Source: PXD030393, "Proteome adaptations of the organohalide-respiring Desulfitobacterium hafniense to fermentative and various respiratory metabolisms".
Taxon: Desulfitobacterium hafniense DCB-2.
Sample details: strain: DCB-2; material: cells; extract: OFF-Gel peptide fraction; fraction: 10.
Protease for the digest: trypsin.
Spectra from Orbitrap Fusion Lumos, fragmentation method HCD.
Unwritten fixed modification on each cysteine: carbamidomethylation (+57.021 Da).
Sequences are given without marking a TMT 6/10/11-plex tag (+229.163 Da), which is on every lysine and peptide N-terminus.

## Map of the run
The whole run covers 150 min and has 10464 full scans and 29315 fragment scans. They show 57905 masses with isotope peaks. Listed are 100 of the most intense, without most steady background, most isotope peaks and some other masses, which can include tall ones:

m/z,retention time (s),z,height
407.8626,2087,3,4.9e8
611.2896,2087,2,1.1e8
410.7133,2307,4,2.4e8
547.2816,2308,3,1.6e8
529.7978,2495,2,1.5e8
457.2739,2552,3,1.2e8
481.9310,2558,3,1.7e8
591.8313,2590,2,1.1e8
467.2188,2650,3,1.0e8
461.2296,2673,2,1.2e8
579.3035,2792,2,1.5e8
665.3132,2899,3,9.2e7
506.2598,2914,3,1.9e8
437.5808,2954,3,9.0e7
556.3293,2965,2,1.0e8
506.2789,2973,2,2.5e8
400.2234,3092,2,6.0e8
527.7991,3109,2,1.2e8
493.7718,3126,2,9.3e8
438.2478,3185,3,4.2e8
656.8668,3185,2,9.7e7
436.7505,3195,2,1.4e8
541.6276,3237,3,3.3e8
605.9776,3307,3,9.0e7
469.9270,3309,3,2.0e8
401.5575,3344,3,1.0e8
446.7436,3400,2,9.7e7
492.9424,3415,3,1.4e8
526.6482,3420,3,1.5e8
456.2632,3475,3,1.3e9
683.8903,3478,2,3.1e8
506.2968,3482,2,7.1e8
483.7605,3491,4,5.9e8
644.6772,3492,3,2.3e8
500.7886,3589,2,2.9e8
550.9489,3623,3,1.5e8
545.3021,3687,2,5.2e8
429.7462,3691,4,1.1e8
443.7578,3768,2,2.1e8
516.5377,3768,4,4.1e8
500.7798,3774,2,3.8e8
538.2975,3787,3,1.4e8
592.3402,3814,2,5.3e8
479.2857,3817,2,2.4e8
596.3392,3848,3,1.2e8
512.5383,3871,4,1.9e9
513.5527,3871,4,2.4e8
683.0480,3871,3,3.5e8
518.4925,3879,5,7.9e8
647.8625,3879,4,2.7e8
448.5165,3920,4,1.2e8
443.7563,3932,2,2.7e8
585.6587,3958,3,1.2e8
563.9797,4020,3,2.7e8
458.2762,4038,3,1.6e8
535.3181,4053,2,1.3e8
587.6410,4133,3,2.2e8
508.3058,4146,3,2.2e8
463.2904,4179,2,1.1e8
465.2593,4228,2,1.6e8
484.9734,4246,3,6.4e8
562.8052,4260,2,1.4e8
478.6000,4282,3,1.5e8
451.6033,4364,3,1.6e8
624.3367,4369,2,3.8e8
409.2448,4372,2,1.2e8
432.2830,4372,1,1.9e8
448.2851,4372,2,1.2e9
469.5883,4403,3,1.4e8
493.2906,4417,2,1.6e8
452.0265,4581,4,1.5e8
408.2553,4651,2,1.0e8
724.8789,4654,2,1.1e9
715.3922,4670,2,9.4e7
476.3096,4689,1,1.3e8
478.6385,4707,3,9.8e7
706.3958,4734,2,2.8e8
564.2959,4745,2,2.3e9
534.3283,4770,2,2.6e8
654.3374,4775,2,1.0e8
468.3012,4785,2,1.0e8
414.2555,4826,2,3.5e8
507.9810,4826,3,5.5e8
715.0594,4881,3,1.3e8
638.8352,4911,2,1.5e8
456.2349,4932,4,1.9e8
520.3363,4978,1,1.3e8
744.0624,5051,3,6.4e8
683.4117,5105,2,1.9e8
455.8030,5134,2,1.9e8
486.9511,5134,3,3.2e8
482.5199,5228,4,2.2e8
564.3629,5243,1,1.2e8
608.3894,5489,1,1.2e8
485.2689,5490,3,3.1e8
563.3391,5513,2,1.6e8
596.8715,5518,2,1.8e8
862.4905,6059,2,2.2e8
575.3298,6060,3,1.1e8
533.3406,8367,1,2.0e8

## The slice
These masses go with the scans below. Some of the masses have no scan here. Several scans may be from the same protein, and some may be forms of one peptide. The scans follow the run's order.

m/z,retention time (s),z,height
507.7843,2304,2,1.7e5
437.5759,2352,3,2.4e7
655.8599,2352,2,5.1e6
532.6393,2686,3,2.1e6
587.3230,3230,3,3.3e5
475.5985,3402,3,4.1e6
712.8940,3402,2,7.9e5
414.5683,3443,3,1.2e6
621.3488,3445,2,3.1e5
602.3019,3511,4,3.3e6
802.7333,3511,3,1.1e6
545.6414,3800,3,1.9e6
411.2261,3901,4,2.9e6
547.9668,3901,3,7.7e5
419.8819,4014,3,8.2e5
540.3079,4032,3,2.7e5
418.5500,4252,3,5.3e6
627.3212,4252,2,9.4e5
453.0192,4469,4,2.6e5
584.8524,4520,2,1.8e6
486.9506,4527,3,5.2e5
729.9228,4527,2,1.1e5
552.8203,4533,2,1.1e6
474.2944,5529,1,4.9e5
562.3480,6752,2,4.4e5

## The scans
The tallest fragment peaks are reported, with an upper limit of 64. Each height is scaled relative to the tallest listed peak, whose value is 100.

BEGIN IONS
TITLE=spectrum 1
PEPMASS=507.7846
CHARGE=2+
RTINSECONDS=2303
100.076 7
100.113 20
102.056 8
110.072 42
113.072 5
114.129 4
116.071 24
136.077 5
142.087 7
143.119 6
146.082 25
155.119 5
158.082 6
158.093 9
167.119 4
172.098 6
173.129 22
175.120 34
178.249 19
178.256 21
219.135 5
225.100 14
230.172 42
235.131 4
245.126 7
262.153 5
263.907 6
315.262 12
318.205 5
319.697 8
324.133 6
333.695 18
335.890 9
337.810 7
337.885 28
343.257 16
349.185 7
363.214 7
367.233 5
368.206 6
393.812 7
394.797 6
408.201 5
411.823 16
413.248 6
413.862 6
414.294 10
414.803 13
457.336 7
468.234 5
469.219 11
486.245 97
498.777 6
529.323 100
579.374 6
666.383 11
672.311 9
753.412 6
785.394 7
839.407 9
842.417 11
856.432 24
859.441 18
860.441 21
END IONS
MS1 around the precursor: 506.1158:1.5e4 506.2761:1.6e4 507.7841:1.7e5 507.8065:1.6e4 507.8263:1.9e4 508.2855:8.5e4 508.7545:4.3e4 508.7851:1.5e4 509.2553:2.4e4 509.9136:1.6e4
What it could be:
1) LADHSSR | 99%
Protein: Methyl-accepting chemotaxis sensory transducer (Dhaf_4362, B8FVG5)
Assigned peaks: immonium H = 110.072 | y1-NH3 = 158.093 | y1 = 175.120 | int(HS) = 225.100 | cleaved tag = 230.172 | y2-NH3 = 245.126 | y2 = 262.153 | a1 = 315.262 | int(ADH) = 324.133 | b4^2+ = 333.695 | b1 = 343.257 | y3 = 349.185 | b5-H2O^2+ = 368.206 | b2 = 414.294 | y4-H2O = 468.234 | y4-NH3 = 469.219 | y4 = 486.245 | parent-H2O^2+ = 498.777 | b3 = 529.323 | b4 = 666.383 | y6 = 672.311 | b5 = 753.412

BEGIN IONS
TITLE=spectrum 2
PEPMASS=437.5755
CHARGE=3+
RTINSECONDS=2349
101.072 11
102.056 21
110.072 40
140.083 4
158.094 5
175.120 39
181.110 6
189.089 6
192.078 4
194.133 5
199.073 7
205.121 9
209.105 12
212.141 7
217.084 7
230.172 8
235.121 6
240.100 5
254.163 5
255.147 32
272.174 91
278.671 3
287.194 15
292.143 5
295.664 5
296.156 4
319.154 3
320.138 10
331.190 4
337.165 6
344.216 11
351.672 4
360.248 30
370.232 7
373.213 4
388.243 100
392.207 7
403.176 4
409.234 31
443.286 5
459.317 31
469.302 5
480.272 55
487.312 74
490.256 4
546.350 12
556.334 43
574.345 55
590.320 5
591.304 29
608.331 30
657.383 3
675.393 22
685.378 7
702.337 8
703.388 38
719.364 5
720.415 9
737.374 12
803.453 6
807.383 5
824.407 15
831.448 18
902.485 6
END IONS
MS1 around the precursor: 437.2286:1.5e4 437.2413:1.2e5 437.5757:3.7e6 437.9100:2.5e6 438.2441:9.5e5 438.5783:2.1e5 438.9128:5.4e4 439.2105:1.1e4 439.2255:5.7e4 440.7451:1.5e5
What it could be:
1) GTVSEQAHPR | 99%
Protein: C_GCAxxG_C_C family protein (Dhaf_3143, B8G0A5)
Assigned peaks: immonium Q = 101.072 | immonium E = 102.056 | immonium H = 110.072 | y1-NH3 = 158.094 | y1 = 175.120 | int(AH-CO) = 181.110 | int(SE-CO) = 189.089 | int(SE-H2O) = 199.073 | y3^2+ = 205.121 | int(AH) = 209.105 | int(SE) = 217.084 | cleaved tag = 230.172 | int(HP) = 235.121 | y2-H2O = 254.163 | y2-NH3 = 255.147 | y2 = 272.174 | b1 = 287.194 | y5-NH3^2+ = 296.156 | int(QAH) = 337.165 | a2 = 360.248 | b2-H2O = 370.232 | b2 = 388.243 | y3-NH3 = 392.207 | y3 = 409.234 | a3 = 459.317 | b3-H2O = 469.302 | y4 = 480.272 | b3 = 487.312 | a4 = 546.350 | b4-H2O = 556.334 | b4 = 574.345 | y5-NH3 = 591.304 | y5 = 608.331 | a5 = 675.393 | b5-H2O = 685.378 | b5 = 703.388 | y6-H2O = 719.364 | y6 = 737.374 | a6 = 803.453 | y7-NH3 = 807.383 | y7 = 824.407 | b6 = 831.448 | b7 = 902.485

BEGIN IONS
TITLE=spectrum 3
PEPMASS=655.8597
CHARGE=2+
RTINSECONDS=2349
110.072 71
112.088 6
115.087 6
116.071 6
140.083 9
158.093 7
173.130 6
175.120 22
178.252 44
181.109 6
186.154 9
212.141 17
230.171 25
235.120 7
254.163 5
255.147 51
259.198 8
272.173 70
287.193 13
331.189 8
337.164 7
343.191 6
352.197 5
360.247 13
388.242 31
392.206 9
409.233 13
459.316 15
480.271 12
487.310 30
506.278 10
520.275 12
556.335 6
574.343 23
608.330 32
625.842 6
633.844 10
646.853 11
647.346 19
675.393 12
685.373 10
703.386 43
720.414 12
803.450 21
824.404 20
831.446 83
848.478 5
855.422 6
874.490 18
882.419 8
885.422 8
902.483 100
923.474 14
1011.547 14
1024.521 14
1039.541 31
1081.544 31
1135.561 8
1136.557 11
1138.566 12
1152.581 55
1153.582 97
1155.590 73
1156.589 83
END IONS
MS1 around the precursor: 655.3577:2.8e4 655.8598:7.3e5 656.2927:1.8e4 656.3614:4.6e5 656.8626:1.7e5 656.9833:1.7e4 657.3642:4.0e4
Same neutral mass as scan 2, in a different charge state and at about the same time. Shared peaks include that scan's b6, b7, y1, y2, y3, y4, y5 and y7.
What it could be:
1) GTVSEQAHPR | 99%
Protein: C_GCAxxG_C_C family protein (Dhaf_3143, B8G0A5)
Assigned peaks: immonium H = 110.072 | immonium R-NH3 = 112.088 | y1-NH3 = 158.093 | y1 = 175.120 | cleaved tag = 230.171 | int(HP) = 235.120 | y2-H2O = 254.163 | y2-NH3 = 255.147 | a1 = 259.198 | y2 = 272.173 | b1 = 287.193 | int(QAH) = 337.164 | a2 = 360.247 | b2 = 388.242 | y3-NH3 = 392.206 | y3 = 409.233 | a3 = 459.316 | y4 = 480.271 | b3 = 487.310 | b8^2+ = 520.275 | b4-H2O = 556.335 | b4 = 574.343 | y5 = 608.330 | parent-H2O^2+ = 646.853 | parent-NH3^2+ = 647.346 | a5 = 675.393 | b5-H2O = 685.373 | b5 = 703.386 | a6 = 803.450 | y7 = 824.404 | b6 = 831.446 | a7 = 874.490 | b7 = 902.483 | y8 = 923.474 | a8 = 1011.547 | y9 = 1024.521 | b8 = 1039.541

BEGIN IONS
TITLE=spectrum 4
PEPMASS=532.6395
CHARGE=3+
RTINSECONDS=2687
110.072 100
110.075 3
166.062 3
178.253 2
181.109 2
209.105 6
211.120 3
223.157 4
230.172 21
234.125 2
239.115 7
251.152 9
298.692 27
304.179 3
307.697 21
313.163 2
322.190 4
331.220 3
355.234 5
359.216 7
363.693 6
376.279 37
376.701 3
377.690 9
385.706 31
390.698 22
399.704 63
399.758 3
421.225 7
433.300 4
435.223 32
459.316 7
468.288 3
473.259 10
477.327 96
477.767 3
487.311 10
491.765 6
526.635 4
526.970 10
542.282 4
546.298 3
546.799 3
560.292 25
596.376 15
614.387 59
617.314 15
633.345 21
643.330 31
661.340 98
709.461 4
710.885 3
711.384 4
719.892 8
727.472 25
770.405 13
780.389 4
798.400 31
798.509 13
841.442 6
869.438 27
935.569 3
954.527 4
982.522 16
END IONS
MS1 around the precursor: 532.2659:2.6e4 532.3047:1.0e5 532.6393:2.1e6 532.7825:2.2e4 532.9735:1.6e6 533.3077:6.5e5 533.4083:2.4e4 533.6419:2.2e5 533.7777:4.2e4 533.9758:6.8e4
What it could be:
1) ENSTHALHTK | 99%
Protein: Recombinase RmuC (Dhaf_3231, B8G1J7)
Assigned peaks: immonium H = 110.072 | int(HA-CO) = 181.109 | int(HA) = 209.105 | int(TH-CO) = 211.120 | int(LH-CO) = 223.157 | cleaved tag = 230.172 | int(TH) = 239.115 | int(LH) = 251.152 | y3-H2O^2+ = 298.692 | y3^2+ = 307.697 | int(HAL) = 322.190 | a1 = 331.220 | y4-H2O^2+ = 355.234 | b1 = 359.216 | y1 = 376.279 | b5-H2O^2+ = 390.698 | b5^2+ = 399.704 | y5^2+ = 399.758 | b6^2+ = 435.223 | y2-H2O = 459.316 | y6^2+ = 468.288 | b2 = 473.259 | y2 = 477.327 | b7^2+ = 491.765 | parent-H2O^3+ = 526.635 | b3-H2O = 542.282 | b3 = 560.292 | y3-H2O = 596.376 | y3 = 614.387 | a4 = 633.345 | b4-H2O = 643.330 | b4 = 661.340 | y4-H2O = 709.461 | y4 = 727.472 | a5 = 770.405 | b5-H2O = 780.389 | b5 = 798.400 | y5 = 798.509 | a6 = 841.442 | b6 = 869.438 | y6 = 935.569 | a7 = 954.527 | b7 = 982.522

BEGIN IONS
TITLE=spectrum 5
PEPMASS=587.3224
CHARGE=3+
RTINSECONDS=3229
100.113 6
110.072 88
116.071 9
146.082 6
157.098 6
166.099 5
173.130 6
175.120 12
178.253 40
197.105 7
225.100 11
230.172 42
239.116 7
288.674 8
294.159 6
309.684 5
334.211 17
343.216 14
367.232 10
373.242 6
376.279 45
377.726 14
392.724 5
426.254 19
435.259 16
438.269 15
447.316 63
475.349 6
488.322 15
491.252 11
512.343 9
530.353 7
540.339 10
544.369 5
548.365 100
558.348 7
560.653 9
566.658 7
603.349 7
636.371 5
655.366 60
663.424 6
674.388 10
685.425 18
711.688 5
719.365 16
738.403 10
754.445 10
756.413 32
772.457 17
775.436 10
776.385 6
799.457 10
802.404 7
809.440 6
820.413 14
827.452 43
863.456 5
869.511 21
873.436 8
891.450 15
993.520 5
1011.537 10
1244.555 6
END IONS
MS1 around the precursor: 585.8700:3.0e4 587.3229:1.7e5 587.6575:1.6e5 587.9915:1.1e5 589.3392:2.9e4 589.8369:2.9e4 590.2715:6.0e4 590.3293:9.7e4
What it could be:
1) M(+15.99)NIDTAPSHTAK | 99%
Protein: Cephalosporin hydroxylase (Dhaf_4184, B8FTV0)
Assigned peaks: immonium H = 110.072 | int(SH-CO) = 197.105 | int(SH) = 225.100 | cleaved tag = 230.172 | int(HT) = 239.116 | y4-H2O^2+ = 334.211 | y4^2+ = 343.216 | y1 = 376.279 | y5-H2O^2+ = 377.726 | y6-H2O^2+ = 426.254 | y6^2+ = 435.259 | y2 = 447.316 | b2 = 491.252 | y3-H2O = 530.353 | b3-CH4SO = 540.339 | y3 = 548.365 | b4-CH4SO = 655.366 | y4 = 685.425 | b4 = 719.365 | y5-H2O = 754.445 | b5-CH4SO = 756.413 | y5 = 772.457 | b5-H2O = 802.404 | b5 = 820.413 | b6-CH4SO = 827.452 | a6 = 863.456 | y6 = 869.511 | b6-H2O = 873.436 | b6 = 891.450 | b8-CH4SO = 1011.537

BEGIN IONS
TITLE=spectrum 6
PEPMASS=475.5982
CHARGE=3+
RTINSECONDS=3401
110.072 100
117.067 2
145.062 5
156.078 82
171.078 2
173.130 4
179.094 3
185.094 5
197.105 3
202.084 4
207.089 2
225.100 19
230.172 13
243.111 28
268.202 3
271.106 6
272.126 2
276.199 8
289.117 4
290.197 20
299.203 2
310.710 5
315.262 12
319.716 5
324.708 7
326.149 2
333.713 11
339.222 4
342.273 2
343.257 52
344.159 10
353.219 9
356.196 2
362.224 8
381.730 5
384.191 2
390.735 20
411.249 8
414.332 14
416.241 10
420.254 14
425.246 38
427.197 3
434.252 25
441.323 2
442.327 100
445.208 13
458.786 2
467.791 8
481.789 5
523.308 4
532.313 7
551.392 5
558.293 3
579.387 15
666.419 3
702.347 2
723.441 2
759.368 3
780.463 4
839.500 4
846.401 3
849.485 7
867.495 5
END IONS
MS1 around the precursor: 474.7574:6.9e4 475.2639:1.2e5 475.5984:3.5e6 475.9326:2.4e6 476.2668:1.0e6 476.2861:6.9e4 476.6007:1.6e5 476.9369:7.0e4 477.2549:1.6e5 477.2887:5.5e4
What it could be:
1) LVHSGGSITTSH | 99%
Protein: Aspartyl/glutamyl-tRNA(Asn/Gln) amidotransferase subunit B (gatB, B8FXM2)
Assigned peaks: immonium H = 110.072 | int(SG-CO) = 117.067 | int(SG) = 145.062 | y1 = 156.078 | int(SGG) = 202.084 | y2-H2O = 225.100 | cleaved tag = 230.172 | y2 = 243.111 | int(SGGS) = 289.117 | b3^2+ = 290.197 | a1 = 315.262 | b4-H2O^2+ = 324.708 | y3-H2O = 326.149 | b4^2+ = 333.713 | b1 = 343.257 | y3 = 344.159 | b5-H2O^2+ = 353.219 | b5^2+ = 362.224 | b6-H2O^2+ = 381.730 | b6^2+ = 390.735 | a2 = 414.332 | b7-H2O^2+ = 425.246 | y4-H2O = 427.197 | b7^2+ = 434.252 | b2 = 442.327 | y4 = 445.208 | b8-H2O^2+ = 481.789 | b9-H2O^2+ = 532.313 | a3 = 551.392 | y5 = 558.293 | b3 = 579.387 | b4 = 666.419 | y7 = 702.347 | b5 = 723.441 | y8 = 759.368 | b6 = 780.463 | a7 = 839.500 | y9 = 846.401 | b7-H2O = 849.485 | b7 = 867.495

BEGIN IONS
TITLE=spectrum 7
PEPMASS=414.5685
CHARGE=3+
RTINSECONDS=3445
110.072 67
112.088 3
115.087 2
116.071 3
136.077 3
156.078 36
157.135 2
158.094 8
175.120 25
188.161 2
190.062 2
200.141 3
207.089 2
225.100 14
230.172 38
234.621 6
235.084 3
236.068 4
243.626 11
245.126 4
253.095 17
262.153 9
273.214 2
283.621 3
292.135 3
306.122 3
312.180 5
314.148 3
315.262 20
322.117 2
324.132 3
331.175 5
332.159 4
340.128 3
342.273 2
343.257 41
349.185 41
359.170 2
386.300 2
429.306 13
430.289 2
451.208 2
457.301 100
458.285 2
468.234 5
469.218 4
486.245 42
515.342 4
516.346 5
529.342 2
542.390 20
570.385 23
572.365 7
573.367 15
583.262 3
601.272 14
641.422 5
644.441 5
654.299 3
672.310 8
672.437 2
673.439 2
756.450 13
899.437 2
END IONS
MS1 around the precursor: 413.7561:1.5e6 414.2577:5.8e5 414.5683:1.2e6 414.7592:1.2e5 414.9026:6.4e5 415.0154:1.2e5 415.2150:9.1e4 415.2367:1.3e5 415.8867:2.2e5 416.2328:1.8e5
Against scan 1, the neutral mass is about 227.13 Da heavier. The peaks in common include scan 1's b1, y1, y2, y3, y4 and y6. Moved by the same mass: scan 1's b2 to 641.422 (b4 here), b3 to 756.450 (b5 here).
What it could be:
1) INLADHSSR | 99%
Protein: Methyl-accepting chemotaxis sensory transducer (Dhaf_4362, B8FVG5)
Assigned peaks: immonium H = 110.072 | immonium R-NH3 = 112.088 | y1-NH3 = 158.094 | y1 = 175.120 | int(HS-H2O) = 207.089 | int(HS) = 225.100 | cleaved tag = 230.172 | y4-H2O^2+ = 234.621 | y4^2+ = 243.626 | y2-NH3 = 245.126 | int(DH) = 253.095 | y2 = 262.153 | y5-H2O^2+ = 292.135 | a1 = 315.262 | int(DHS-H2O) = 322.117 | int(ADH) = 324.132 | y3-H2O = 331.175 | y3-NH3 = 332.159 | int(DHS) = 340.128 | b1 = 343.257 | y3 = 349.185 | a2 = 429.306 | b2 = 457.301 | y4-H2O = 468.234 | y4-NH3 = 469.218 | y4 = 486.245 | a3 = 542.390 | b3 = 570.385 | y5-H2O = 583.262 | y5 = 601.272 | b4 = 641.422 | y6-H2O = 654.299 | y6 = 672.310 | b5 = 756.450 | y8 = 899.437

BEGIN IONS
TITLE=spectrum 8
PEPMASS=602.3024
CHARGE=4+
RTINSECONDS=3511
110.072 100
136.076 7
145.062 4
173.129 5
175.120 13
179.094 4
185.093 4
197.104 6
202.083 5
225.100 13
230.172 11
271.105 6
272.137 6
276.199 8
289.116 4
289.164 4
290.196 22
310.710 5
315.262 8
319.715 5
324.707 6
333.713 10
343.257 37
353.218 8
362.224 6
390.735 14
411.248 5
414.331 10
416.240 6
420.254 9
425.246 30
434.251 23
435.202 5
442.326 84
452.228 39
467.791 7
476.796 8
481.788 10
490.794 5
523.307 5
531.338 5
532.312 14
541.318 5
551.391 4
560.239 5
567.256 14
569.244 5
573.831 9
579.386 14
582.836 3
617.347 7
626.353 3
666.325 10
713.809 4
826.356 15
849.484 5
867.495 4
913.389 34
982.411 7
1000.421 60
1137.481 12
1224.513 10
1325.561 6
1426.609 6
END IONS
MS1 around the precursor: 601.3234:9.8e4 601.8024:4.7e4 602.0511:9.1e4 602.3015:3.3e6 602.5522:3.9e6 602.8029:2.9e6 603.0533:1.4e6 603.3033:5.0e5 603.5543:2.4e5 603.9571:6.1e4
Compared with scan 6, the neutral mass is about 981.41 Da heavier. The peaks in common include that scan's b2, b3, b3^2+, b4^2+, b5^2+, b6^2+, b7 and b7^2+. Moved by the same mass: that scan's y1 to 1137.481 (y9 here), y2 to 1224.513 (y10 here), y3 to 1325.561 (y11 here), y4 to 1426.609 (y12 here).
What it could be:
1) LVHSGGSITTSHSSCVDYNR | 99%
Protein: Aspartyl/glutamyl-tRNA(Asn/Gln) amidotransferase subunit B (gatB, B8FXM2)
Assigned peaks: immonium H = 110.072 | immonium Y = 136.076 | int(SG) = 145.062 | y1 = 175.120 | int(HS-CO) = 197.104 | int(SGG) = 202.083 | int(HS) = 225.100 | cleaved tag = 230.172 | y2-NH3 = 272.137 | int(SGGS) = 289.116 | y2 = 289.164 | b3^2+ = 290.196 | a1 = 315.262 | b4-H2O^2+ = 324.707 | b4^2+ = 333.713 | b1 = 343.257 | b5-H2O^2+ = 353.218 | b5^2+ = 362.224 | b6^2+ = 390.735 | a2 = 414.331 | b7-H2O^2+ = 425.246 | b7^2+ = 434.251 | y3-NH3 = 435.202 | b2 = 442.326 | y3 = 452.228 | b8-H2O^2+ = 481.788 | b8^2+ = 490.794 | b9-H2O^2+ = 532.312 | b9^2+ = 541.318 | a3 = 551.391 | y9-H2O^2+ = 560.239 | y4 = 567.256 | y9^2+ = 569.244 | b3 = 579.386 | b10-H2O^2+ = 582.836 | b11-H2O^2+ = 626.353 | y5 = 666.325 | y12^2+ = 713.809 | y6 = 826.356 | b7-H2O = 849.484 | b7 = 867.495 | y7 = 913.389 | y8-H2O = 982.411 | y8 = 1000.421 | y9 = 1137.481 | y10 = 1224.513 | y11 = 1325.561 | y12 = 1426.609

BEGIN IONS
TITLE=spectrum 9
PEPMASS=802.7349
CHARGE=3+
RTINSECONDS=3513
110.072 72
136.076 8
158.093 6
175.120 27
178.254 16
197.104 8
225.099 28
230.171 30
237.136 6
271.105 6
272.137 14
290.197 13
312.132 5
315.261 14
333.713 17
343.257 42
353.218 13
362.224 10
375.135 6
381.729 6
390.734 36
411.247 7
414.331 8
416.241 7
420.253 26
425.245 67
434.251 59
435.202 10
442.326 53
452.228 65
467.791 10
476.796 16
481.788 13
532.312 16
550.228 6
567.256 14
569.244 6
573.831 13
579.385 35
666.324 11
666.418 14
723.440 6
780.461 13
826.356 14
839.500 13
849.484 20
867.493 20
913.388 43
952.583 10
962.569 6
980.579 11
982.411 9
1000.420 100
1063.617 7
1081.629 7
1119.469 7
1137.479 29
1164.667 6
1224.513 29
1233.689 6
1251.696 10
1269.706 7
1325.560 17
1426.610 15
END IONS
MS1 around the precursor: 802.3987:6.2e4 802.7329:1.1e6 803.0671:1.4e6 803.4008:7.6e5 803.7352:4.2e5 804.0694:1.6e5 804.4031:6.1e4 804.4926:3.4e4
Same neutral mass as scan 8, at another charge and at about the same time. Shared peaks include that scan's y6, y7, y8, y9, y9^2+, y10, y11 and y12.
What it could be:
1) LVHSGGSITTSHSSCVDYNR | 99%
Protein: Aspartyl/glutamyl-tRNA(Asn/Gln) amidotransferase subunit B (gatB, B8FXM2)
Assigned peaks: immonium H = 110.072 | immonium Y = 136.076 | y1-NH3 = 158.093 | y1 = 175.120 | int(HS-CO) = 197.104 | int(HS) = 225.099 | cleaved tag = 230.171 | int(VH) = 237.136 | y2-NH3 = 272.137 | b3^2+ = 290.197 | int(SHS) = 312.132 | a1 = 315.261 | b4^2+ = 333.713 | b1 = 343.257 | b5-H2O^2+ = 353.218 | b5^2+ = 362.224 | int(CVD) = 375.135 | b6-H2O^2+ = 381.729 | b6^2+ = 390.734 | a2 = 414.331 | b7-H2O^2+ = 425.245 | b7^2+ = 434.251 | y3-NH3 = 435.202 | b2 = 442.326 | y3 = 452.228 | b8-H2O^2+ = 481.788 | b9-H2O^2+ = 532.312 | y4-NH3 = 550.228 | y4 = 567.256 | y9^2+ = 569.244 | b3 = 579.385 | y5 = 666.324 | b4 = 666.418 | b5 = 723.440 | b6 = 780.461 | y6 = 826.356 | a7 = 839.500 | b7-H2O = 849.484 | b7 = 867.493 | y7 = 913.388 | a8 = 952.583 | b8-H2O = 962.569 | b8 = 980.579 | y8-H2O = 982.411 | y8 = 1000.420 | b9-H2O = 1063.617 | b9 = 1081.629 | y9-H2O = 1119.469 | y9 = 1137.479 | b10-H2O = 1164.667 | y10 = 1224.513 | b11-H2O = 1251.696 | b11 = 1269.706 | y11 = 1325.560 | y12 = 1426.610

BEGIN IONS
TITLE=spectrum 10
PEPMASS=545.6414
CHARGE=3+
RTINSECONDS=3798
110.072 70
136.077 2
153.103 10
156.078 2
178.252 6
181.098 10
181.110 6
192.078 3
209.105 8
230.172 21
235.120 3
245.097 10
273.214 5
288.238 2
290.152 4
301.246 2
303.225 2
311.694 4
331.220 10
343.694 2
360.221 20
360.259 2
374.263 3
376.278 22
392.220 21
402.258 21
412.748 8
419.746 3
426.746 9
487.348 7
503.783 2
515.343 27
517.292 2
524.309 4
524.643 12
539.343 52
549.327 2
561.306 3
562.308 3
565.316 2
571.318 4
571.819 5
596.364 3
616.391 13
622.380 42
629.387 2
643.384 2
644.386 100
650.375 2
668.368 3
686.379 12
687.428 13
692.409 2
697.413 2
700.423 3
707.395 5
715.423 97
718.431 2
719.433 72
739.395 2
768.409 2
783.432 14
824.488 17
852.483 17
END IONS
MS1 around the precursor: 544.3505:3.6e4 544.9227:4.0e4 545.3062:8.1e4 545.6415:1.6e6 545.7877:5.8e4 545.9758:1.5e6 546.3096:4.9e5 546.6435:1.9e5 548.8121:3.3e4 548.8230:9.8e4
What it could be:
1) TALEAHPM(+15.99)YK | 99%
Protein: Cephalosporin hydroxylase (Dhaf_4184, B8FTV0)
Assigned peaks: immonium H = 110.072 | immonium Y = 136.077 | int(AH-CO) = 181.110 | int(AH) = 209.105 | cleaved tag = 230.172 | int(HP) = 235.120 | int(PM(+15.99)) = 245.097 | a1 = 303.225 | y3-CH4SO^2+ = 311.694 | b1 = 331.220 | y3^2+ = 343.694 | y4-CH4SO^2+ = 360.221 | a2 = 374.263 | y1 = 376.278 | y4^2+ = 392.220 | b2 = 402.258 | b6^2+ = 426.746 | a3 = 487.348 | b3 = 515.343 | parent-CH4SO^3+ = 524.309 | y2 = 539.343 | a4 = 616.391 | y3-CH4SO = 622.380 | b4 = 644.386 | y3-H2O = 668.368 | y3 = 686.379 | a5 = 687.428 | b5-H2O = 697.413 | b5 = 715.423 | y4-CH4SO = 719.433 | y4 = 783.432 | a6 = 824.488 | b6 = 852.483

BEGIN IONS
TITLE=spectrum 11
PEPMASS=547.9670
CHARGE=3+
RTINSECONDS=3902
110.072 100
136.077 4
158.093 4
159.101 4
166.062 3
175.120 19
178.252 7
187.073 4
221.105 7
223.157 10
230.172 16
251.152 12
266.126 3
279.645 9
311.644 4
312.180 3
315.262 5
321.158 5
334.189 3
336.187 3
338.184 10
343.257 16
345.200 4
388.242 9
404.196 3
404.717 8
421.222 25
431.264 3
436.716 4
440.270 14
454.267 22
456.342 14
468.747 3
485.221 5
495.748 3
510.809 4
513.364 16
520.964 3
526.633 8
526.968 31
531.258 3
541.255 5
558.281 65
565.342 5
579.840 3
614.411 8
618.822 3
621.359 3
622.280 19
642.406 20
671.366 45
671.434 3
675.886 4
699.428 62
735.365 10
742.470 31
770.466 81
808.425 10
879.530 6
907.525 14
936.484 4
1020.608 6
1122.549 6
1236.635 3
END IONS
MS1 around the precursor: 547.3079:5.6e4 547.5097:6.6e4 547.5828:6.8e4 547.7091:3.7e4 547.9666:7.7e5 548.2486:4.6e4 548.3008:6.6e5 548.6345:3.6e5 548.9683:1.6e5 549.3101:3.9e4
What it could be:
1) LLGEGAHLHM(+15.99)YR | 98%
Protein: Cof-like hydrolase (Dhaf_4730, B8FYX3)
Assigned peaks: immonium H = 110.072 | immonium Y = 136.077 | y1-NH3 = 158.093 | y1 = 175.120 | int(GE) = 187.073 | int(HL-CO) = 223.157 | cleaved tag = 230.172 | int(HL) = 251.152 | int(GAH) = 266.126 | y4-CH4SO^2+ = 279.645 | y4^2+ = 311.644 | a1 = 315.262 | y2-NH3 = 321.158 | y2 = 338.184 | b1 = 343.257 | y6-CH4SO^2+ = 404.717 | y3-CH4SO = 421.222 | y6^2+ = 436.716 | b7^2+ = 454.267 | b2 = 456.342 | y3 = 485.221 | b8^2+ = 510.809 | b3 = 513.364 | parent-CH4SO^3+ = 526.633 | y4-CH4SO = 558.281 | a4 = 614.411 | y4 = 622.280 | b4 = 642.406 | y5-CH4SO = 671.366 | a5 = 671.434 | b5 = 699.428 | y5 = 735.365 | a6 = 742.470 | b6 = 770.466 | y6-CH4SO = 808.425 | a7 = 879.530 | b7 = 907.525 | y8-CH4SO = 936.484 | b8 = 1020.608 | y10-CH4SO = 1122.549

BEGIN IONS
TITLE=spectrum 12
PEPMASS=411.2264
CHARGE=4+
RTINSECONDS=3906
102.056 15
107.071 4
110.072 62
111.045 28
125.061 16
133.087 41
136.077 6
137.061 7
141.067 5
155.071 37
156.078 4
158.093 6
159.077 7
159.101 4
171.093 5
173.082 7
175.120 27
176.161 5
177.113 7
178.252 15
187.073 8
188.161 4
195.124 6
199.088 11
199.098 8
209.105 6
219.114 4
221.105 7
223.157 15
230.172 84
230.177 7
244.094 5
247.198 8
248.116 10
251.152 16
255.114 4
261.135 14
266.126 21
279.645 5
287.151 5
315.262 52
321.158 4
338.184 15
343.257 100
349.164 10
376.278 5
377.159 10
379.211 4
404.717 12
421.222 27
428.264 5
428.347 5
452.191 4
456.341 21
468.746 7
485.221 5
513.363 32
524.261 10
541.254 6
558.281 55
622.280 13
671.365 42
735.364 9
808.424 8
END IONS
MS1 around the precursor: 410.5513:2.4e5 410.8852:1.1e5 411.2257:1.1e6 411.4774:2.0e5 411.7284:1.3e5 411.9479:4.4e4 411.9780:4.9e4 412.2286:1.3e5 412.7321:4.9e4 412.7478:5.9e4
Same neutral mass as scan 11, in a different charge state and at about the same time. Shared peaks include scan 11's b1, b2, b3, y1, y2, y3, y4 and y5.
What it could be:
1) LLGEGAHLHM(+15.99)YR | 98%
Protein: Cof-like hydrolase (Dhaf_4730, B8FYX3)
Assigned peaks: immonium E = 102.056 | immonium H = 110.072 | immonium Y = 136.077 | y1-NH3 = 158.093 | y1 = 175.120 | cleaved tag = 230.172 | int(GEG) = 244.094 | int(GAH) = 266.126 | a1 = 315.262 | y2-NH3 = 321.158 | y2 = 338.184 | b1 = 343.257 | int(GAHL) = 379.211 | y3-CH4SO = 421.222 | a2 = 428.347 | b2 = 456.341 | y3 = 485.221 | b3 = 513.363 | y4-CH4SO = 558.281 | y4 = 622.280 | y5-CH4SO = 671.365 | y5 = 735.364 | y6-CH4SO = 808.424

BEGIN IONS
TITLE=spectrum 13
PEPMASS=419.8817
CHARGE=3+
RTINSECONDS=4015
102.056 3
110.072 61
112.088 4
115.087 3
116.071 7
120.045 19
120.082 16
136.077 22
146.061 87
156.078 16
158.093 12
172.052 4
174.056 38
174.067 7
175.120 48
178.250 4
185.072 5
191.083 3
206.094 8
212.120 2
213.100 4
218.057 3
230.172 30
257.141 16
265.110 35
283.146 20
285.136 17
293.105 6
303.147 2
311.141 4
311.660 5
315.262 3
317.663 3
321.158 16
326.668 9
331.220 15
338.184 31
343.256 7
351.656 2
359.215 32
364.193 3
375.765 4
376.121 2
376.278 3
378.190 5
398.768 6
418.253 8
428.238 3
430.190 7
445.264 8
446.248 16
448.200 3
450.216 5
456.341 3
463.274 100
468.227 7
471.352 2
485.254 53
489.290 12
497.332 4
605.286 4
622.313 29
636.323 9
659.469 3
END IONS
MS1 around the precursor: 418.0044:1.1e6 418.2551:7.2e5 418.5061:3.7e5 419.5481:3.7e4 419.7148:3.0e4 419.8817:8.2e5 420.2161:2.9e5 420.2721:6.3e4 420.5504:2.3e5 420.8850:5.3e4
What it could be:
1) ESW(+3.99)HFYR | 90%
Protein: Zinc-ribbon domain-containing protein (Dhaf_0793, B8FWX0)
Assigned peaks: immonium E = 102.056 | immonium H = 110.072 | immonium R-NH3 = 112.088 | immonium F = 120.082 | immonium Y = 136.077 | y1-NH3 = 158.093 | y1 = 175.120 | cleaved tag = 230.172 | int(HF-CO) = 257.141 | int(FY-CO) = 283.146 | int(HF) = 285.136 | y4-NH3^2+ = 303.147 | int(FY) = 311.141 | y4^2+ = 311.660 | y2-NH3 = 321.158 | a1 = 331.220 | y2 = 338.184 | b1 = 359.215 | b4-H2O^2+ = 378.190 | a2 = 418.253 | b2-H2O = 428.238 | b2 = 446.248 | int(HFY) = 448.200 | y6^2+ = 450.216 | y3-NH3 = 468.227 | y3 = 485.254 | y4-NH3 = 605.286 | y4 = 622.313 | b3 = 636.323

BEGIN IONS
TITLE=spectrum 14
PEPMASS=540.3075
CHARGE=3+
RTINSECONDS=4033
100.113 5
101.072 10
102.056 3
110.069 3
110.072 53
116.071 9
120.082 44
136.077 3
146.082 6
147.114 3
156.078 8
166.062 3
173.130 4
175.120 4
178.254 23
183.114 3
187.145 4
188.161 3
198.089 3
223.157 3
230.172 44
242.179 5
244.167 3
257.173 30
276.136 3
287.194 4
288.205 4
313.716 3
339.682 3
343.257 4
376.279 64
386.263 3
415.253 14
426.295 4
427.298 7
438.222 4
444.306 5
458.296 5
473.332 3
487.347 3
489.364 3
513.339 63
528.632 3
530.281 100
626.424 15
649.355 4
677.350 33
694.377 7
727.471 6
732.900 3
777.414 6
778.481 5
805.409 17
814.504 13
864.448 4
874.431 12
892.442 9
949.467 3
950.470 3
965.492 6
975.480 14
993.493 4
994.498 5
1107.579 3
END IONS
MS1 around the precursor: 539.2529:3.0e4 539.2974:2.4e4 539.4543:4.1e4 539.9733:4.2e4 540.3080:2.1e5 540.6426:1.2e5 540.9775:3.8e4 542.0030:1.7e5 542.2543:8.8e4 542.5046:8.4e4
What it could be:
1) GQDFQSTLHK | 99%
Protein: Glycosyl transferase group 1 (Dhaf_4495, B8FWJ8)
Assigned peaks: immonium Q = 101.072 | immonium H = 110.072 | immonium F = 120.082 | cleaved tag = 230.172 | y2^2+ = 257.173 | int(FQ) = 276.136 | b1 = 287.194 | y3^2+ = 313.716 | y1 = 376.279 | b2 = 415.253 | y2 = 513.339 | b3 = 530.281 | y3 = 626.424 | a4 = 649.355 | b4 = 677.350 | y4 = 727.471 | a5 = 777.414 | b5 = 805.409 | y5 = 814.504 | a6 = 864.448 | b6-H2O = 874.431 | b6 = 892.442 | a7 = 965.492 | b7-H2O = 975.480 | b7 = 993.493 | b7 M+1 = 994.498

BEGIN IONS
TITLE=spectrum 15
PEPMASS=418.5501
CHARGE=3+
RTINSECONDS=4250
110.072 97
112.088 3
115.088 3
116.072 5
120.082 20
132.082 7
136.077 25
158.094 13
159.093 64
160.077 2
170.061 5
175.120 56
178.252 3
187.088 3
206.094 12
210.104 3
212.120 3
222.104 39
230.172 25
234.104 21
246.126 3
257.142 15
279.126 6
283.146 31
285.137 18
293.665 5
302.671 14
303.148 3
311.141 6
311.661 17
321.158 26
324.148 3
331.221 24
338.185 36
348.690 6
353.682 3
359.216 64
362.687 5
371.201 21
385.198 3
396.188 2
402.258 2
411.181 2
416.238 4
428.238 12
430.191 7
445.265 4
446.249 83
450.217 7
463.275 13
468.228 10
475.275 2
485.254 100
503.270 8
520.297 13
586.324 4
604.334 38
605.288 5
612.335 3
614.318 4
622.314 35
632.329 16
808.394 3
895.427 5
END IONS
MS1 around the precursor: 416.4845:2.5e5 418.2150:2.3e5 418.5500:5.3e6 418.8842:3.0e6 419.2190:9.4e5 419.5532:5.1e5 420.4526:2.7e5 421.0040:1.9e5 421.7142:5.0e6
Against scan 13, this peptide measures about 3.99 Da lighter. The peaks in common include that scan's b1, b2, y1, y2, y3, y4 and y4^2+. Shifted by that mass: scan 13's b3 to 632.329.
What it could be:
1) ESWHFYR | 99%
Protein: Zinc-ribbon domain-containing protein (Dhaf_0793, B8FWX0)
Assigned peaks: immonium H = 110.072 | immonium R-NH3 = 112.088 | immonium F = 120.082 | immonium Y = 136.077 | y1-NH3 = 158.094 | immonium W = 159.093 | y1 = 175.120 | cleaved tag = 230.172 | int(HF-CO) = 257.142 | int(FY-CO) = 283.146 | int(HF) = 285.137 | y4-NH3^2+ = 303.148 | int(FY) = 311.141 | y4^2+ = 311.661 | y2-NH3 = 321.158 | int(WH) = 324.148 | a1 = 331.221 | y2 = 338.185 | b1 = 359.216 | b4^2+ = 385.198 | y5-NH3^2+ = 396.188 | int(SWH) = 411.181 | b2-H2O = 428.238 | b2 = 446.249 | y3-NH3 = 468.228 | y3 = 485.254 | a3 = 604.334 | y4-NH3 = 605.288 | b3-H2O = 614.318 | y4 = 622.314 | b3 = 632.329 | y5 = 808.394 | y6 = 895.427

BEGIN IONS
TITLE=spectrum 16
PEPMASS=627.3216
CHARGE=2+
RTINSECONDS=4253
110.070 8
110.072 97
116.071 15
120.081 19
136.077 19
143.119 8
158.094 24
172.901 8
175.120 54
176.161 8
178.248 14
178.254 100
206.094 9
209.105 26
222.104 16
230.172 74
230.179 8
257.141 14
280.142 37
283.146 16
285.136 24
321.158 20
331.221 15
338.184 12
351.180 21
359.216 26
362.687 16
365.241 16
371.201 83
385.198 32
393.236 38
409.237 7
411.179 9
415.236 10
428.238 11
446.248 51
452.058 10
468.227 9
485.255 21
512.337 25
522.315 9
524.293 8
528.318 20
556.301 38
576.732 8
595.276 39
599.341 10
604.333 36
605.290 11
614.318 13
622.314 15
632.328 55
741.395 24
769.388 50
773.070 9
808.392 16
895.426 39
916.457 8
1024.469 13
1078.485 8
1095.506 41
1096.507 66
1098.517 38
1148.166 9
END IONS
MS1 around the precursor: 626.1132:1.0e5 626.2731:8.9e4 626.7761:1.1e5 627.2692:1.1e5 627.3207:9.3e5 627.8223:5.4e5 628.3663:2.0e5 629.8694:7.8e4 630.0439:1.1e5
The same neutral mass as scan 15, in a different charge state and at about the same time. The peaks in common include scan 15's b3, b4^2+, y1, y2, y3, y4, y5 and y6.
What it could be:
1) ESWHFYR | 99%
Protein: Zinc-ribbon domain-containing protein (Dhaf_0793, B8FWX0)
Assigned peaks: immonium H = 110.072 | immonium F = 120.081 | immonium Y = 136.077 | y1-NH3 = 158.094 | y1 = 175.120 | cleaved tag = 230.172 | int(HF-CO) = 257.141 | int(HF) = 285.136 | y2-NH3 = 321.158 | a1 = 331.221 | y2 = 338.184 | b1 = 359.216 | b4^2+ = 385.198 | int(SWH) = 411.179 | b2-H2O = 428.238 | b2 = 446.248 | y3-NH3 = 468.227 | y3 = 485.255 | a3 = 604.333 | y4-NH3 = 605.290 | b3-H2O = 614.318 | y4 = 622.314 | b3 = 632.328 | a4 = 741.395 | b4 = 769.388 | y5 = 808.392 | y6 = 895.426 | b5 = 916.457

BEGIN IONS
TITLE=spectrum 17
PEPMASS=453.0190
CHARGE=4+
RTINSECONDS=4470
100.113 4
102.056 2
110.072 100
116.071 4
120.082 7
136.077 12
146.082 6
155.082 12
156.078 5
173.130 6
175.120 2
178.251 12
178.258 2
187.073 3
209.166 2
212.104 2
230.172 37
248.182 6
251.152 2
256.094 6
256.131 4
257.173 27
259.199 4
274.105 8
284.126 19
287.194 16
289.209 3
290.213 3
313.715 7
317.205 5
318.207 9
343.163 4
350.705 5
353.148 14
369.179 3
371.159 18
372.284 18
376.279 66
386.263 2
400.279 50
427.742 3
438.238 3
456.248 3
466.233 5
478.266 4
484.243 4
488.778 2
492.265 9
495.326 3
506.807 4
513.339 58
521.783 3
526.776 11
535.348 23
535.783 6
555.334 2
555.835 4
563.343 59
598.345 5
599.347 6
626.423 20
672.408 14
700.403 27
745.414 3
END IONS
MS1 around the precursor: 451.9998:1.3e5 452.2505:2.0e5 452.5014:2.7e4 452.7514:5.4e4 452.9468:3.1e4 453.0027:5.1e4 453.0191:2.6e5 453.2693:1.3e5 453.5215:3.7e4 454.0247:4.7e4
What it could be:
1) GLYHPGESILHK | 99%
Protein: Cobalt transport protein (Dhaf_1000, B8FYH3)
Assigned peaks: immonium E = 102.056 | immonium H = 110.072 | immonium Y = 136.077 | int(PG) = 155.082 | int(GE) = 187.073 | cleaved tag = 230.172 | int(LH) = 251.152 | int(GES-H2O) = 256.094 | y2^2+ = 257.173 | a1 = 259.199 | int(GES) = 274.105 | int(PGE) = 284.126 | b1 = 287.194 | y3^2+ = 313.715 | b4^2+ = 350.705 | int(PGES) = 371.159 | a2 = 372.284 | y1 = 376.279 | b2 = 400.279 | b6^2+ = 427.742 | int(PGESI) = 484.243 | b7^2+ = 492.265 | y2-H2O = 495.326 | y7^2+ = 506.807 | y2 = 513.339 | b8-H2O^2+ = 526.776 | a3 = 535.348 | b8^2+ = 535.783 | y8^2+ = 555.334 | b3 = 563.343 | y3 = 626.423 | a4 = 672.408 | b4 = 700.403

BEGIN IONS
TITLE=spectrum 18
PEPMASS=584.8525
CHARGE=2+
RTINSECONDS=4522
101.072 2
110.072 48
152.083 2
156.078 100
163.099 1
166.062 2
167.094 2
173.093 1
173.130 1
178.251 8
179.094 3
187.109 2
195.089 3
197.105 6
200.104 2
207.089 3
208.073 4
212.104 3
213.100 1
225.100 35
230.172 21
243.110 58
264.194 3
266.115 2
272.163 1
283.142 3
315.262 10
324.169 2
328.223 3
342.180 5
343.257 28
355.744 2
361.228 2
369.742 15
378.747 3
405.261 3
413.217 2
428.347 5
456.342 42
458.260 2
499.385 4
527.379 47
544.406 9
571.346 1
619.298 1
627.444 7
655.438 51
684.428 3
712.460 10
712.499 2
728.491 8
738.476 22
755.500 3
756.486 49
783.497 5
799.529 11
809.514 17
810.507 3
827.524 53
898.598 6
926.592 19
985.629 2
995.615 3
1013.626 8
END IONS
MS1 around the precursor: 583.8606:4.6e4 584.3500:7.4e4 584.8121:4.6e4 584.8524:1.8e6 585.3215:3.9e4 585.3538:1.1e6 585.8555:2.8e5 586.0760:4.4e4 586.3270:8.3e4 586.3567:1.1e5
What it could be:
1) LLAQTAVSH | 99%
Protein: Delta-aminolevulinic acid dehydratase (Dhaf_3351, B8G2L9)
Assigned peaks: immonium Q = 101.072 | immonium H = 110.072 | y1 = 156.078 | int(TA) = 173.093 | int(VS) = 187.109 | int(AQ) = 200.104 | y2-H2O = 225.100 | cleaved tag = 230.172 | y2 = 243.110 | int(TAV) = 272.163 | a1 = 315.262 | y3-H2O = 324.169 | y3 = 342.180 | b1 = 343.257 | y4 = 413.217 | a2 = 428.347 | b2 = 456.342 | a3 = 499.385 | b3 = 527.379 | a4 = 627.444 | b4 = 655.438 | a5 = 728.491 | b5-H2O = 738.476 | b5 = 756.486 | a6 = 799.529 | b6-H2O = 809.514 | b6 = 827.524 | a7 = 898.598 | b7 = 926.592 | a8 = 985.629 | b8-H2O = 995.615 | b8 = 1013.626

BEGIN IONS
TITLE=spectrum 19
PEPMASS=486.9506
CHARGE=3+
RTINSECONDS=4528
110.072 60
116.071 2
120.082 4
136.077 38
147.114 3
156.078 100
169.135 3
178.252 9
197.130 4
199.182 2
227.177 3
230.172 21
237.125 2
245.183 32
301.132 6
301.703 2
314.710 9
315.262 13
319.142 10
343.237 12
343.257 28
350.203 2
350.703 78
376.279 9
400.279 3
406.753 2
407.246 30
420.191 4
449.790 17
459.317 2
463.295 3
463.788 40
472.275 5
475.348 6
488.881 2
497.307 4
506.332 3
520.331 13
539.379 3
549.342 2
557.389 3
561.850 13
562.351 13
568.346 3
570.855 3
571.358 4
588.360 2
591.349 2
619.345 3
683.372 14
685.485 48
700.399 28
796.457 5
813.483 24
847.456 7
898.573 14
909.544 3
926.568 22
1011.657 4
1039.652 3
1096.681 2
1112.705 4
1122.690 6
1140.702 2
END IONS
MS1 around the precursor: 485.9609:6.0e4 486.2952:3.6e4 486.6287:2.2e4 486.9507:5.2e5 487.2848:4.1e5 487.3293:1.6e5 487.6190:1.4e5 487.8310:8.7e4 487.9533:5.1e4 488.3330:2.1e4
What it could be:
1) RAGADLIITYH | 99%
Protein: Delta-aminolevulinic acid dehydratase (Dhaf_3351, B8G2L9)
Assigned peaks: immonium H = 110.072 | immonium Y = 136.077 | y1 = 156.078 | int(LI-CO) = 199.182 | int(LI) = 227.177 | cleaved tag = 230.172 | y2-H2O = 301.132 | y2 = 319.142 | b5^2+ = 350.703 | b6^2+ = 407.246 | y3 = 420.191 | b7^2+ = 463.788 | b3-NH3 = 497.307 | b8^2+ = 520.331 | b9-H2O^2+ = 561.850 | b9-H2O^2+ M+1 = 562.351 | b4-NH3 = 568.346 | b9^2+ = 570.855 | b9^2+ M+1 = 571.358 | b5-NH3 = 683.372 | b5 = 700.399 | b6-NH3 = 796.457 | b6 = 813.483 | a7 = 898.573 | b7-NH3 = 909.544 | b7 = 926.568 | a8 = 1011.657 | b8 = 1039.652 | a9 = 1112.705 | b9-H2O = 1122.690 | b9 = 1140.702

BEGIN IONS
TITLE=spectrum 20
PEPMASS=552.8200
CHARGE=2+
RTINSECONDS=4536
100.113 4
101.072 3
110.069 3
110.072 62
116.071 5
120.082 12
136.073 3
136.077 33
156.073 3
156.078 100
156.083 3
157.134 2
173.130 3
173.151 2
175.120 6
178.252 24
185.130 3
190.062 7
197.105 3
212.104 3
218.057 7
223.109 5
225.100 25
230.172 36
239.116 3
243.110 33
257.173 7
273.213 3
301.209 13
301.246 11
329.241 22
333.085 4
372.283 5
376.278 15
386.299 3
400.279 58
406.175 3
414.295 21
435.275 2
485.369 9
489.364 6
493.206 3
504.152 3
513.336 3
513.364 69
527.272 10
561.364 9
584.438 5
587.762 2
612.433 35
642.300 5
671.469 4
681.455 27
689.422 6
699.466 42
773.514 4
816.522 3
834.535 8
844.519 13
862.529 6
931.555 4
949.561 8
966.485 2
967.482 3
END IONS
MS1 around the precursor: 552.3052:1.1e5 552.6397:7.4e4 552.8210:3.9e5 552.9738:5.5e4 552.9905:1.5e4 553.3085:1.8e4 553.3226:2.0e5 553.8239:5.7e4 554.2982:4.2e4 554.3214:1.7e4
What it could be:
1) VAIVSYSH | 99%
Protein: Thioredoxin-disulfide reductase (Dhaf_2475, B8FU89)
Assigned peaks: immonium H = 110.072 | immonium Y = 136.077 | y1 = 156.078 | int(AI-CO) = 157.134 | int(AI) = 185.130 | y2-H2O = 225.100 | cleaved tag = 230.172 | y2 = 243.110 | a1 = 301.246 | b1 = 329.241 | a2 = 372.283 | b2 = 400.279 | y3 = 406.175 | a3 = 485.369 | y4 = 493.206 | b3 = 513.364 | a4 = 584.438 | b4 = 612.433 | a5 = 671.469 | b5-H2O = 681.455 | b5 = 699.466 | a6 = 834.535 | b6-H2O = 844.519 | b6 = 862.529 | b7-H2O = 931.555 | b7 = 949.561

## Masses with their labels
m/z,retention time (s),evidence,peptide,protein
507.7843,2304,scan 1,LADHSSR,Methyl-accepting chemotaxis sensory transducer (B8FVG5)
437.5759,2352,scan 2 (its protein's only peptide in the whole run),GTVSEQAHPR,C_GCAxxG_C_C family protein (B8G0A5) (rests on one peptide)
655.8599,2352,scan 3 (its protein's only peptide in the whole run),GTVSEQAHPR,C_GCAxxG_C_C family protein (B8G0A5) (rests on one peptide)
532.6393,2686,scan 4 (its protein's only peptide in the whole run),ENSTHALHTK,Recombinase RmuC (B8G1J7) (rests on one peptide)
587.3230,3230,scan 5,M(+15.99)NIDTAPSHTAK,Cephalosporin hydroxylase (B8FTV0)
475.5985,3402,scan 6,LVHSGGSITTSH,gatB
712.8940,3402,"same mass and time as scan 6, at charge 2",LVHSGGSITTSH,gatB
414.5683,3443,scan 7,INLADHSSR,Methyl-accepting chemotaxis sensory transducer (B8FVG5)
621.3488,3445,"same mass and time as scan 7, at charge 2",INLADHSSR,Methyl-accepting chemotaxis sensory transducer (B8FVG5)
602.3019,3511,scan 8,LVHSGGSITTSHSSCVDYNR,gatB
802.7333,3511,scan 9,LVHSGGSITTSHSSCVDYNR,gatB
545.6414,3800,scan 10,TALEAHPM(+15.99)YK,Cephalosporin hydroxylase (B8FTV0)
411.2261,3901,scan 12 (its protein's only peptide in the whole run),LLGEGAHLHM(+15.99)YR,Cof-like hydrolase (B8FYX3) (rests on one peptide)
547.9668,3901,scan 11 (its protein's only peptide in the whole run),LLGEGAHLHM(+15.99)YR,Cof-like hydrolase (B8FYX3) (rests on one peptide)
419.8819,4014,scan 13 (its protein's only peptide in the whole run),ESW(+3.99)HFYR,Zinc-ribbon domain-containing protein (B8FWX0) (rests on one peptide)
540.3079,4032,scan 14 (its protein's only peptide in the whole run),GQDFQSTLHK,Glycosyl transferase group 1 (B8FWJ8) (rests on one peptide)
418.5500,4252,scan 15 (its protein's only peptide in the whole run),ESWHFYR,Zinc-ribbon domain-containing protein (B8FWX0) (rests on one peptide)
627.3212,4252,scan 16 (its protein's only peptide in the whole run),ESWHFYR,Zinc-ribbon domain-containing protein (B8FWX0) (rests on one peptide)
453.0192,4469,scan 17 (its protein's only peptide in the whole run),GLYHPGESILHK,Cobalt transport protein (B8FYH3) (rests on one peptide)
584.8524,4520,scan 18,LLAQTAVSH,Delta-aminolevulinic acid dehydratase (B8G2L9)
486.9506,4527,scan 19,RAGADLIITYH,Delta-aminolevulinic acid dehydratase (B8G2L9)
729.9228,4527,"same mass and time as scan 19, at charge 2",RAGADLIITYH,Delta-aminolevulinic acid dehydratase (B8G2L9)
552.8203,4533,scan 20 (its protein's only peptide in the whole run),VAIVSYSH,Thioredoxin-disulfide reductase (B8FU89) (rests on one peptide)
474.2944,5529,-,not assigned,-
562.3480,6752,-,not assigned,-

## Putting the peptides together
- Scans 1 and 7: 2 peptides of Methyl-accepting chemotaxis sensory transducer (Dhaf_4362, B8FVG5). These scans cover residues 208-216 of its 445 residues.
- Scans 5 and 10: 2 peptides of Cephalosporin hydroxylase (Dhaf_4184, B8FTV0). These scans cover residues 19-30 and 120-129 of its 250 residues.
- Scans 6, 8 and 9: 2 peptides of Aspartyl/glutamyl-tRNA(Asn/Gln) amidotransferase subunit B (gatB, B8FXM2). These scans cover residues 131-150 of its 481 residues.
- Scans 18 and 19: 2 peptides of Delta-aminolevulinic acid dehydratase (Dhaf_3351, B8G2L9). These scans cover residues 145-153 and 303-313 of its 326 residues.